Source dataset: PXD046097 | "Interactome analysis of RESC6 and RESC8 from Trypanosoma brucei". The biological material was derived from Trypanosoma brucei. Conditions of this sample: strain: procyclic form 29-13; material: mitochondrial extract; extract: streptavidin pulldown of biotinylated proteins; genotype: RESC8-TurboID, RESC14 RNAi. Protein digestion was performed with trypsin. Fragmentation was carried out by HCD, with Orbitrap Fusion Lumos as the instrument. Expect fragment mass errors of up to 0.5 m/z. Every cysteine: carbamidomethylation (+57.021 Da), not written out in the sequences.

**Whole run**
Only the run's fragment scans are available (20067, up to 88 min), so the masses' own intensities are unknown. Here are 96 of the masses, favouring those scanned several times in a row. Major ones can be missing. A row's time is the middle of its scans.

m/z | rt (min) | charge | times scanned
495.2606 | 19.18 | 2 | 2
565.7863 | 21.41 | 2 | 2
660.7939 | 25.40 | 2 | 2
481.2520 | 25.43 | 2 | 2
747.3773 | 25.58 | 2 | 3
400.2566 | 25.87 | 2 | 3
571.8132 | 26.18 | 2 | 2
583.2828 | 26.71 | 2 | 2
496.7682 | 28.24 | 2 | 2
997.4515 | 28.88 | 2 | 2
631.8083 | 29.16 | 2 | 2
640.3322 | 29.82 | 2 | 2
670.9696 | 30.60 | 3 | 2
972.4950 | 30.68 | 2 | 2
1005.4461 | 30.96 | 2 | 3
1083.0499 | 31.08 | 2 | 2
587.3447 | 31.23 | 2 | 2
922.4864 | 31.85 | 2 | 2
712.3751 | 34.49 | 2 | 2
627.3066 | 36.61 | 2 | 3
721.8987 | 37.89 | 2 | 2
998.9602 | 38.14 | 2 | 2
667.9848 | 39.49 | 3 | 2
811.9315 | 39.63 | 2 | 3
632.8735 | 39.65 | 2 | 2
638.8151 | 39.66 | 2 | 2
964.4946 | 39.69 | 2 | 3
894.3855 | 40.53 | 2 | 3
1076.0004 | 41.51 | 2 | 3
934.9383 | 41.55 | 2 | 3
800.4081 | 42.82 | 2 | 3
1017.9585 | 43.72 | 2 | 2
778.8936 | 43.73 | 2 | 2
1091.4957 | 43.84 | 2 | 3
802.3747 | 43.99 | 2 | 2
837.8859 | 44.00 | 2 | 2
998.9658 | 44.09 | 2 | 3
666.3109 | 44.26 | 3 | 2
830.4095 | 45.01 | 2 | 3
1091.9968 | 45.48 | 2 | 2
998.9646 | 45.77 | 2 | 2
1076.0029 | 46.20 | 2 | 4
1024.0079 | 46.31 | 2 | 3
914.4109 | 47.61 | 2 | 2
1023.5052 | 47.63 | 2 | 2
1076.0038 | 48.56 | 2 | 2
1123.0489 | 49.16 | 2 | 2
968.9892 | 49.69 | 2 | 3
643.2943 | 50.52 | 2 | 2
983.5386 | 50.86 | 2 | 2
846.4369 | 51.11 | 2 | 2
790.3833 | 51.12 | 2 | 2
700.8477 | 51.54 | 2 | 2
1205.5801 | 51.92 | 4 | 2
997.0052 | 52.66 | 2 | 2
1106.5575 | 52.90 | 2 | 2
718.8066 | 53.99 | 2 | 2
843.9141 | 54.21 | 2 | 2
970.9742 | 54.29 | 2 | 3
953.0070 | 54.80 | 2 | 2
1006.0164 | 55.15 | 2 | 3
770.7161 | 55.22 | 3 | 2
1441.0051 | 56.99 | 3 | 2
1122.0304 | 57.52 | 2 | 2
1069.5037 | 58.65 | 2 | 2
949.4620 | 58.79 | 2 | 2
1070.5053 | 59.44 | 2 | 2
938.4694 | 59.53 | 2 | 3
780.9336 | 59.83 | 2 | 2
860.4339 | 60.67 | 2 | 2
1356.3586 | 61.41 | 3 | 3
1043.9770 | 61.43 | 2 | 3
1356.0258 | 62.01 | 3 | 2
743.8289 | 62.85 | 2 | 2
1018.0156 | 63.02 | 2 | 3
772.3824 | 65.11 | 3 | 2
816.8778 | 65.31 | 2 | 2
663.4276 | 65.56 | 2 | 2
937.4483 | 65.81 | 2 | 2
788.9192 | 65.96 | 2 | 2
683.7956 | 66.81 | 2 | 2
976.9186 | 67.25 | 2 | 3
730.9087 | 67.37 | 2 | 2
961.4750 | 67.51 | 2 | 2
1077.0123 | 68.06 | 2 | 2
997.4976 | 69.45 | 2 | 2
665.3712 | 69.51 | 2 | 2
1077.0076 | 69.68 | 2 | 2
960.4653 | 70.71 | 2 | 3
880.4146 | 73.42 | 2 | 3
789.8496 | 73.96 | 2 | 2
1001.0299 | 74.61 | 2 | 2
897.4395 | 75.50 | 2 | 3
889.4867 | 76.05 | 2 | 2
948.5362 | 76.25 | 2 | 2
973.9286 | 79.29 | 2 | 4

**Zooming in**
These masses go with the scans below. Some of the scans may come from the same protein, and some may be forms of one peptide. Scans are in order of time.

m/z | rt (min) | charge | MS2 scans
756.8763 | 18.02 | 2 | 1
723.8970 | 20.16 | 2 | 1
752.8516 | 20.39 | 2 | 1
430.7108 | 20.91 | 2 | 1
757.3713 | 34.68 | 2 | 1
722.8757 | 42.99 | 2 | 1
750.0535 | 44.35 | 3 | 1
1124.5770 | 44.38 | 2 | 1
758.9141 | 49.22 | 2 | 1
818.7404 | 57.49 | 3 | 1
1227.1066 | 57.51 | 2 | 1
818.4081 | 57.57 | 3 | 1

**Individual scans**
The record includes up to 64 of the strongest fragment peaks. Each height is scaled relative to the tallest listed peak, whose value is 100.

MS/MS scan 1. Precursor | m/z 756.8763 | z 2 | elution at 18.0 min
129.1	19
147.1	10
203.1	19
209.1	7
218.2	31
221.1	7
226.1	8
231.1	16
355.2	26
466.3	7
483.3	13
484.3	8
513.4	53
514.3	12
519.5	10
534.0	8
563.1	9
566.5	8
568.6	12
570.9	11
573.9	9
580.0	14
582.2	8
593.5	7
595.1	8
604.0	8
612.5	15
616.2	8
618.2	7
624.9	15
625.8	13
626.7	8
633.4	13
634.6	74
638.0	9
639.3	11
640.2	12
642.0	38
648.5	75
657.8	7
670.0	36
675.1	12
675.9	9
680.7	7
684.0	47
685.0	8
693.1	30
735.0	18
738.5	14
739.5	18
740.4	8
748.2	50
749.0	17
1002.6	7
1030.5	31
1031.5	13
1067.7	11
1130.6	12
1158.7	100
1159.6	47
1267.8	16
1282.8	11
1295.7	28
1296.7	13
What each peak is: {"147.1": "y1+", "218.2": "y2+", "355.2": "y3+", "483.3": "y4+", "612.5": "y5+", "1067.7": "y9+", "1282.8": "y11+", "642.0": "y11++", "231.1": "b2+", "616.2": "b6+", "1030.5": "b9+", "1158.7": "b10+", "580.0": "b10++", "1295.7": "b11+", "648.5": "b11++", "684.0": "b12++", "129.1": "y1-H2O+", "466.3": "y4-NH3+", "203.1": "a2+", "1002.6": "a9+", "1130.6": "a10+", "748.2": "p-H2O++", "1031.5": "b9+ M+1", "1159.6": "b10+ M+1", "1296.7": "b11+ M+1"}
Peptide: TENTGIREEQHAK
Estimated probability: 0.99
Other candidates: -

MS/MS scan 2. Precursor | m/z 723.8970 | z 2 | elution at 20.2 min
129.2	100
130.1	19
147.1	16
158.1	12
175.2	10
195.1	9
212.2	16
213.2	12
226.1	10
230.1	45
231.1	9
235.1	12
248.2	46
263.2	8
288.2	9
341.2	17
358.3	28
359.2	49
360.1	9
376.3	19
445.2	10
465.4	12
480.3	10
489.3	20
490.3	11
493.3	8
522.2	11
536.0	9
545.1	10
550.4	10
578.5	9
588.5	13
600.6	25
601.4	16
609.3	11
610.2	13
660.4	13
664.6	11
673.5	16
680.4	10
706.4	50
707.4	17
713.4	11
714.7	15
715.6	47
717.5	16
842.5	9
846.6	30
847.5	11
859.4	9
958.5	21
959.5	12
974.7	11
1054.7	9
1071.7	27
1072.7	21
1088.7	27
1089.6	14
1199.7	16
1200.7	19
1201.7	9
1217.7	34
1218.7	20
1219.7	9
What each peak is: {"147.1": "y1+", "248.2": "y2+", "376.3": "y3+", "489.3": "y4+", "588.5": "y5+", "717.5": "y6+", "846.6": "y7+", "974.7": "y8+", "1088.7": "y9+", "545.1": "y9++", "1217.7": "y10+", "673.5": "y11++", "230.1": "b2+", "359.2": "b3+", "601.4": "b5+", "859.4": "b7+", "958.5": "b8+", "1071.7": "b9+", "1199.7": "b10+", "129.2": "y1-H2O+", "358.3": "y3-H2O+", "212.2": "b2-H2O+", "341.2": "b3-H2O+", "713.4": "b6-NH3+", "842.5": "b7-NH3+", "445.2": "a4+", "360.1": "b3+ M+1", "847.5": "y7+ M+1", "959.5": "b8+ M+1", "1072.7": "b9+ M+1", "1089.6": "y9+ M+1", "1218.7": "y10+ M+1"}
Peptide: TKENKEEVIQTK
Estimated probability: 0.99
Other candidates: -

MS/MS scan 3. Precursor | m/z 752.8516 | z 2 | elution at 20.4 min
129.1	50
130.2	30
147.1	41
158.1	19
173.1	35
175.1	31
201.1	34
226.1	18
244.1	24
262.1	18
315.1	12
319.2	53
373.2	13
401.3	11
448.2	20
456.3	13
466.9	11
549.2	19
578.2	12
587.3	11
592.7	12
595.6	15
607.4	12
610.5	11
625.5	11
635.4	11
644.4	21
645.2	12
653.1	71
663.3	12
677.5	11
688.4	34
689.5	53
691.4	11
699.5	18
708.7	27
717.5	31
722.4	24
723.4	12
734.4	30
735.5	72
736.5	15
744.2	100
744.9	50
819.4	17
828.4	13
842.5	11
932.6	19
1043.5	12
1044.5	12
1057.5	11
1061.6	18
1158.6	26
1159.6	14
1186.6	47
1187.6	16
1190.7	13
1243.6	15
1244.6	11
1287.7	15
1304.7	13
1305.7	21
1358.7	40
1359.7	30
What each peak is: {"147.1": "y1+", "262.1": "y2+", "319.2": "y3+", "448.2": "y4+", "549.2": "y5+", "663.3": "y6+", "819.4": "y7+", "932.6": "y8+", "466.9": "y8++", "1061.6": "y9+", "1190.7": "y10+", "1304.7": "y11+", "653.1": "y11++", "717.5": "y12++", "201.1": "b2+", "315.1": "b3+", "842.5": "b7+", "1057.5": "b9+", "1186.6": "b10+", "1243.6": "b11+", "1358.7": "b12+", "129.1": "y1-H2O+", "244.1": "y2-H2O+", "1043.5": "y9-H2O+", "1287.7": "y11-NH3+", "173.1": "a2+", "1158.6": "a10+", "744.2": "p-H2O++", "1187.6": "b10+ M+1", "1244.6": "b11+ M+1", "1359.7": "b12+ M+1"}
Peptide: AENEELRNTEGDK
Estimated probability: 0.99
Other candidates: -

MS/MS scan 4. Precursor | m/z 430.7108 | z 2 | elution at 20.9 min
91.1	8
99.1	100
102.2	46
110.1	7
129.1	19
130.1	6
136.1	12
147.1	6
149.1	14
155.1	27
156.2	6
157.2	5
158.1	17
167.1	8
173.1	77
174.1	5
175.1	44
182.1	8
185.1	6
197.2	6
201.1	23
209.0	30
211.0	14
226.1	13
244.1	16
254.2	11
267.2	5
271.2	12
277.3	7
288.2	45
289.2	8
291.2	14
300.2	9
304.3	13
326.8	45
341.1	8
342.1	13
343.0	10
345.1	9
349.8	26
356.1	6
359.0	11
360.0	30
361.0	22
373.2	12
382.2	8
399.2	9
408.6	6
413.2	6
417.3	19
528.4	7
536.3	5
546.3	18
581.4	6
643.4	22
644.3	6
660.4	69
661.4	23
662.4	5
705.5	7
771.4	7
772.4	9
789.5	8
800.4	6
Compared with scan 3, the neutral mass is about 644.28 Da lighter. Recurring here: scan 3's b2+. Moved by the same mass: that scan's y7+ to 175.1 (y1+ here), y8+ to 288.2 (y2+ here), y9+ to 417.3 (y3+ here), y10+ to 546.3 (y4+ here), y11+ to 660.4 (y5+ here).
What each peak is: {"175.1": "y1+", "288.2": "y2+", "417.3": "y3+", "546.3": "y4+", "660.4": "y5+", "789.5": "y6+", "201.1": "b2+", "158.1": "y1-NH3+", "271.2": "y2-NH3+", "528.4": "y4-H2O+", "643.4": "y5-NH3+", "771.4": "y6-H2O+", "772.4": "y6-NH3+", "173.1": "a2+", "644.3": "y5-NH3+ M+1", "661.4": "y5+ M+1"}
Peptide: AENEELR
Estimated probability: 0.99
Other candidates: -

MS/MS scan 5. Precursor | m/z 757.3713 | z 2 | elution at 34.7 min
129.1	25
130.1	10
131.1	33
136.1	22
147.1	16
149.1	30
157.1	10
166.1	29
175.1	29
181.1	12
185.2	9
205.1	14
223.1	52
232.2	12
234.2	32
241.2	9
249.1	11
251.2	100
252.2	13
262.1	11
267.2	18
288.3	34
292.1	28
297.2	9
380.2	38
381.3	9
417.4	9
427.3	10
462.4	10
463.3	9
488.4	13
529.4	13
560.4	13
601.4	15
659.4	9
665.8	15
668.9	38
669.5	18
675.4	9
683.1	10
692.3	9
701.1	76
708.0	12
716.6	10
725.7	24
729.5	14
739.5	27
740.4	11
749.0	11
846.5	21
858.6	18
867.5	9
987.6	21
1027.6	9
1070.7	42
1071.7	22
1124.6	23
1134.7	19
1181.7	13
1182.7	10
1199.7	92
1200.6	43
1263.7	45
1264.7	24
What each peak is: {"175.1": "y1+", "288.3": "y2+", "417.4": "y3+", "488.4": "y4+", "601.4": "y5+", "729.5": "y6+", "858.6": "y7+", "987.6": "y8+", "1134.7": "y9+", "1263.7": "y10+", "701.1": "y11++", "251.2": "b2+", "380.2": "b3+", "223.1": "a2+", "381.3": "b3+ M+1", "1264.7": "y10+ M+1"}
Peptide: LHEM(+15.99)EEQLAELR
Estimated probability: 0.99
Other candidates: -

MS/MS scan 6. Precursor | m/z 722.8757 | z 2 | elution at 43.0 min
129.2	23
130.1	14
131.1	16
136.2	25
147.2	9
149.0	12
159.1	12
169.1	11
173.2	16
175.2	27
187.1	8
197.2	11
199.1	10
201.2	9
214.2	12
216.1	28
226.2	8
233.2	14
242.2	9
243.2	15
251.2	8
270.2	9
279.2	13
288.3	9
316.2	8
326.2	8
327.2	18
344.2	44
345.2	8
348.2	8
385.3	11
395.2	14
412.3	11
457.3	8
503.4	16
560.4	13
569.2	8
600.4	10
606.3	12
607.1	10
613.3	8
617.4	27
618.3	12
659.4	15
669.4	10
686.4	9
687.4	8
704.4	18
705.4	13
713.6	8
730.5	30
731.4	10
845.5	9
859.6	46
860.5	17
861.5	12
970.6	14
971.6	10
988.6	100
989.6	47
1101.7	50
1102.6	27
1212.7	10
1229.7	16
What each peak is: {"175.2": "y1+", "288.3": "y2+", "503.4": "y4+", "617.4": "y5+", "730.5": "y6+", "859.6": "y7+", "988.6": "y8+", "1101.7": "y9+", "1229.7": "y10+", "216.1": "b2+", "344.2": "b3+", "457.3": "b4+", "270.2": "y2-H2O+", "600.4": "y5-NH3+", "970.6": "y8-H2O+", "1212.7": "y10-NH3+", "199.1": "b2-NH3+", "326.2": "b3-H2O+", "327.2": "b3-NH3+", "569.2": "b5-NH3+", "316.2": "a3+", "618.3": "y5+ M+1", "731.4": "y6+ M+1", "860.5": "y7+ M+1", "989.6": "y8+ M+1", "1102.6": "y9+ M+1"}
Peptide: TNQIEELNSQLR
Estimated probability: 0.99
Other candidates: -

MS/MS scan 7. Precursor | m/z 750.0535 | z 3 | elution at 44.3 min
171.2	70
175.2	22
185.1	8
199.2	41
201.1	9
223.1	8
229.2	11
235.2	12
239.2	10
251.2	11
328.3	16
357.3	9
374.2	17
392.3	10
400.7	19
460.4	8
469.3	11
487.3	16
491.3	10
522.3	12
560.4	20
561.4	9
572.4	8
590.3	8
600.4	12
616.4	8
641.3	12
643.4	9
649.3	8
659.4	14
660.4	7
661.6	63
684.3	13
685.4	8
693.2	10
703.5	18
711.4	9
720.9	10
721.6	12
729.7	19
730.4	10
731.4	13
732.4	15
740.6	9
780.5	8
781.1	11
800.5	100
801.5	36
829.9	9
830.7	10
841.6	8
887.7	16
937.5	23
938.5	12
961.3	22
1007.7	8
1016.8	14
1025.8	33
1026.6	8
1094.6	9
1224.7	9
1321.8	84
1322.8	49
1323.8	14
What each peak is: {"175.2": "y1+", "374.2": "y3+", "487.3": "y4+", "616.4": "y5+", "703.5": "y6+", "800.5": "y7+", "937.5": "y8+", "1224.7": "y11+", "1321.8": "y12+", "661.6": "y12++", "780.5": "y14++", "829.9": "y15++", "887.7": "y16++", "961.3": "y17++", "641.3": "y17+++", "1025.8": "y18++", "684.3": "y18+++", "199.2": "b2+", "328.3": "b3+", "590.3": "b5+", "649.3": "b18+++", "357.3": "y3-NH3+", "560.4": "y10-H2O++", "720.9": "y13-H2O++", "572.4": "b5-H2O+", "171.2": "a2+", "469.3": "y4-H2O+ or y8++", "801.5": "y7+ M+1", "938.5": "y8+ M+1", "1322.8": "y12+ M+1"}
Peptide: VVEFDVTHPSSIHPSEIAQR
Estimated probability: 0.99
Other candidates: -

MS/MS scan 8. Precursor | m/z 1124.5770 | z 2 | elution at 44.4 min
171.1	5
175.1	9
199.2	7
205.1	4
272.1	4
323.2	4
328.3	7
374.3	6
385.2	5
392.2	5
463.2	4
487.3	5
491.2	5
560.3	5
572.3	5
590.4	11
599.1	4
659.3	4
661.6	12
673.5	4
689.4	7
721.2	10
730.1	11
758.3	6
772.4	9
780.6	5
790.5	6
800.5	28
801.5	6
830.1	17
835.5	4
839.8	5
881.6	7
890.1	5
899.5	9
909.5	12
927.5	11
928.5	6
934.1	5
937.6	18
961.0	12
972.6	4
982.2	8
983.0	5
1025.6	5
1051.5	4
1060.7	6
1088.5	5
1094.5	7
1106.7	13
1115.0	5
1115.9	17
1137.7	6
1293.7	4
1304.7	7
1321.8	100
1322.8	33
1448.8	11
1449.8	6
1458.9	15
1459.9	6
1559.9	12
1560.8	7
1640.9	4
The same neutral mass as scan 7, in a different charge state and at about the same time. The peaks in common include scan 7's y7+, y8+, y12+, y12++, y14++, y15++, y17++ and y18++.
What each peak is: {"175.1": "y1+", "374.3": "y3+", "487.3": "y4+", "800.5": "y7+", "937.6": "y8+", "1137.7": "y10+", "1321.8": "y12+", "661.6": "y12++", "1458.9": "y13+", "730.1": "y13++", "1559.9": "y14+", "780.6": "y14++", "830.1": "y15++", "961.0": "y17++", "1025.6": "y18++", "199.2": "b2+", "328.3": "b3+", "590.4": "b5+", "689.4": "b6+", "790.5": "b7+", "927.5": "b8+", "1448.8": "b13+", "1304.7": "y12-NH3+", "721.2": "y13-H2O++", "1640.9": "y15-H2O+", "572.3": "b5-H2O+", "772.4": "b7-H2O+", "909.5": "b8-H2O+", "1293.7": "b12-H2O+", "171.1": "a2+", "899.5": "a8+", "1115.9": "p-H2O++", "801.5": "y7+ M+1", "928.5": "b8+ M+1", "1322.8": "y12+ M+1", "1449.8": "b13+ M+1", "1459.9": "y13+ M+1", "1560.8": "y14+ M+1"}
Peptide: VVEFDVTHPSSIHPSEIAQR
Estimated probability: 0.99
Other candidates: -

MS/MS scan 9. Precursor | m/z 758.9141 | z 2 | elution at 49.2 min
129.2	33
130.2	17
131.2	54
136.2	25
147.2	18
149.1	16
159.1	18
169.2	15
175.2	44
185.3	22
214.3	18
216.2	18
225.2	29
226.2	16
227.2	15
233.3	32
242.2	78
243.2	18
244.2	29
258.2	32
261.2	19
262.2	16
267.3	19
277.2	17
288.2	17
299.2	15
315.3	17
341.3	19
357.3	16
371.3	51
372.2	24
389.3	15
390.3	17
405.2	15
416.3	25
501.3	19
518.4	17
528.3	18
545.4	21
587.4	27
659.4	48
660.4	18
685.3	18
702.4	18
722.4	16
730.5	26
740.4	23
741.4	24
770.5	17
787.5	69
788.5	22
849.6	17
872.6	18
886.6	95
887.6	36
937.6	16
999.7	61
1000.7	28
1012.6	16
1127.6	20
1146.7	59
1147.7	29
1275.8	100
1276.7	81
What each peak is: {"175.2": "y1+", "288.2": "y2+", "416.3": "y3+", "545.4": "y4+", "659.4": "y5+", "787.5": "y6+", "886.6": "y7+", "999.7": "y8+", "1146.7": "y9+", "1275.8": "y10+", "242.2": "b2+", "371.3": "b3+", "518.4": "b4+", "730.5": "b6+", "770.5": "y6-NH3+", "225.2": "b2-NH3+", "501.3": "b4-NH3+", "214.3": "a2+", "660.4": "y5+ M+1", "788.5": "y6+ M+1", "887.6": "y7+ M+1", "1000.7": "y8+ M+1", "1147.7": "y9+ M+1", "1276.7": "y10+ M+1"}
Peptide: LQEFLVQNEQLR
Estimated probability: 0.99
Other candidates: -

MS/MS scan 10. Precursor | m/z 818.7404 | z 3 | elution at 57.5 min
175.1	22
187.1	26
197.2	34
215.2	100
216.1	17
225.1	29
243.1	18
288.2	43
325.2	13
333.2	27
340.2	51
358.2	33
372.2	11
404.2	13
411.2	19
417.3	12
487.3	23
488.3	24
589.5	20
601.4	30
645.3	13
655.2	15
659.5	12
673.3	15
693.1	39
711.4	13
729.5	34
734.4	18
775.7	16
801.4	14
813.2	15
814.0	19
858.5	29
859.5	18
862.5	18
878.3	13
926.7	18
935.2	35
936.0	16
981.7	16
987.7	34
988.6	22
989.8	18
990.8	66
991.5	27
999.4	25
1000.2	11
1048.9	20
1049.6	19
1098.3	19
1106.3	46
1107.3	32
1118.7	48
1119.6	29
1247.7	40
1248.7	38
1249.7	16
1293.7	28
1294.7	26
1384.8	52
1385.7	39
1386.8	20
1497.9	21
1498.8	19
What each peak is: {"175.1": "y1+", "288.2": "y2+", "417.3": "y3+", "488.3": "y4+", "601.4": "y5+", "729.5": "y6+", "858.5": "y7+", "987.7": "y8+", "1118.7": "y9+", "1247.7": "y10+", "1384.8": "y11+", "693.1": "y11++", "1497.9": "y12+", "878.3": "y14++", "935.2": "y15++", "999.4": "y16++", "1048.9": "y17++", "1106.3": "y18++", "775.7": "y19+++", "243.1": "b2+", "358.2": "b3+", "225.1": "b2-H2O+", "340.2": "b3-H2O+", "659.5": "b11-H2O++", "215.2": "a2+", "859.5": "y7+ M+1", "988.6": "y8+ M+1", "1119.6": "y9+ M+1", "1248.7": "y10+ M+1", "1385.7": "y11+ M+1", "1498.8": "y12+ M+1"}
Peptide: ELDVQNEKLHEMEEQLAELR with an M+1 precursor
Estimated probability: 0.75
Other candidates: ELDVQN(+0.98)EKLHEMEEQLAELR (prob. 0.20)
Deamidation and a 13C precursor both add about 1 Da.

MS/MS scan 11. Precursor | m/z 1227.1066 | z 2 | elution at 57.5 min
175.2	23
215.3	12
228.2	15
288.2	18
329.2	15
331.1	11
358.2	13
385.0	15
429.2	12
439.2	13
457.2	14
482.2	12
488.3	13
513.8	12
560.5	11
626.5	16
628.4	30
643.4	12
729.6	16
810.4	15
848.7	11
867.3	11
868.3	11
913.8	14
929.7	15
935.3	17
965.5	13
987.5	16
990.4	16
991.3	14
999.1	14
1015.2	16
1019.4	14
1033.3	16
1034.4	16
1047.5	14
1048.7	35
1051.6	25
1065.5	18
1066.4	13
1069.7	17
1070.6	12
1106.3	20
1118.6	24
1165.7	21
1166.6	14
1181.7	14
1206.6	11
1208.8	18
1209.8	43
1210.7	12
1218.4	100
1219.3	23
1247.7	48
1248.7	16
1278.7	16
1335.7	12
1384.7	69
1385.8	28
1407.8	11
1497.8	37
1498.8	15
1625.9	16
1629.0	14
Against scan 5, this peptide measures about 939.47 Da heavier. The peaks in common include scan 5's y1+, y2+, y4+ and y8+.
What each peak is: {"175.2": "y1+", "288.2": "y2+", "488.3": "y4+", "987.5": "y8+", "1118.6": "y9+", "1247.7": "y10+", "1384.7": "y11+", "1497.8": "y12+", "1625.9": "y13+", "935.3": "y15++", "999.1": "y16++", "1048.7": "y17++", "1106.3": "y18++", "358.2": "b3+", "457.2": "b4+", "1069.7": "b9+", "1206.6": "b10+", "1335.7": "b11+", "439.2": "b4-H2O+", "810.4": "b7-H2O+", "1051.6": "b9-H2O+", "215.3": "a2+", "1218.4": "p-H2O++", "1070.6": "b9+ M+1", "1248.7": "y10+ M+1", "1385.8": "y11+ M+1", "1498.8": "y12+ M+1"}
Peptide: ELDVQNEKLHEMEEQLAELR
Estimated probability: 0.99
Other candidates: -

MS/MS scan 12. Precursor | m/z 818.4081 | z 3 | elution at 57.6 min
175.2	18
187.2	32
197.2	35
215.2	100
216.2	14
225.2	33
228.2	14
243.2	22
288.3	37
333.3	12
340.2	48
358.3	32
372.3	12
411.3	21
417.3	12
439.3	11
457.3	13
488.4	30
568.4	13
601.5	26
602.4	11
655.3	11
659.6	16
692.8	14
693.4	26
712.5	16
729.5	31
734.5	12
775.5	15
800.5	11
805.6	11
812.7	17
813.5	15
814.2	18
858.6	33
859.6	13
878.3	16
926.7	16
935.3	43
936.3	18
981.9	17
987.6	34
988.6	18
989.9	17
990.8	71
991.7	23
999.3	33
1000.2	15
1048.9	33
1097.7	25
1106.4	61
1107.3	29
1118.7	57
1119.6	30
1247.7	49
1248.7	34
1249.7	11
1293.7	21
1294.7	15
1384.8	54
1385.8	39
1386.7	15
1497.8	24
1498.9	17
The same neutral mass as scan 11, at another charge and at about the same time. Shared peaks include that scan's y9+, y10+, y11+, y12+, y15++, y16++, y17++ and y18++.
What each peak is: {"175.2": "y1+", "288.3": "y2+", "417.3": "y3+", "488.4": "y4+", "601.5": "y5+", "729.5": "y6+", "858.6": "y7+", "987.6": "y8+", "1118.7": "y9+", "1247.7": "y10+", "1384.8": "y11+", "692.8": "y11++", "1497.8": "y12+", "878.3": "y14++", "935.3": "y15++", "999.3": "y16++", "1048.9": "y17++", "1106.4": "y18++", "775.5": "y19+++", "243.2": "b2+", "358.3": "b3+", "457.3": "b4+", "712.5": "y6-NH3+", "225.2": "b2-H2O+", "439.3": "b4-H2O+", "568.4": "b5-NH3+", "659.6": "b11-H2O++", "215.2": "a2+", "812.7": "p-H2O+++", "602.4": "y5+ M+1", "859.6": "y7+ M+1", "988.6": "y8+ M+1", "1119.6": "y9+ M+1", "1248.7": "y10+ M+1", "1385.8": "y11+ M+1", "1498.9": "y12+ M+1"}
Peptide: ELDVQNEKLHEMEEQLAELR
Estimated probability: 0.99
Other candidates: -

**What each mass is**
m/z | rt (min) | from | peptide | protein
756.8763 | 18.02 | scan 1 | TENTGIREEQHAK | Tb07.28B13.760
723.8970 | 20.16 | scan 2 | TKENKEEVIQTK | Tb07.28B13.760
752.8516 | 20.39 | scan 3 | AENEELRNTEGDK | Tb07.28B13.760
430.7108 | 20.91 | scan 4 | AENEELR | Tb07.28B13.760
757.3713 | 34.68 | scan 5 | LHEM(+15.99)EEQLAELR | Tb07.28B13.760
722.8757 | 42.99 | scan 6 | TNQIEELNSQLR | Tb07.28B13.760
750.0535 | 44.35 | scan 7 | VVEFDVTHPSSIHPSEIAQR | Tb07.28B13.760
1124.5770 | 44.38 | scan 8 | VVEFDVTHPSSIHPSEIAQR | Tb07.28B13.760
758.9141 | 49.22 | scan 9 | LQEFLVQNEQLR | Tb07.28B13.760
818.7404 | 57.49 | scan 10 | ELDVQNEKLHEMEEQLAELR with an M+1 precursor (uncertain) | Tb07.28B13.760
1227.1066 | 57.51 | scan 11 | ELDVQNEKLHEMEEQLAELR | Tb07.28B13.760
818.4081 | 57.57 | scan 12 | ELDVQNEKLHEMEEQLAELR | Tb07.28B13.760

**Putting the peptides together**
- Scans 1, 2, 3, 4, 5, 6, 7, 8, 9, 10, 11 and 12: 9 peptides of Flagellar attachment zone protein 1 conserved domain-containing protein (Tb07.28B13.760, Q57WE8). These scans cover residues 705-716, 969-975, 984-1003, 1039-1051, 2136-2155, 2276-2287, 2696-2707 and 2753-2765 of its 4334 residues.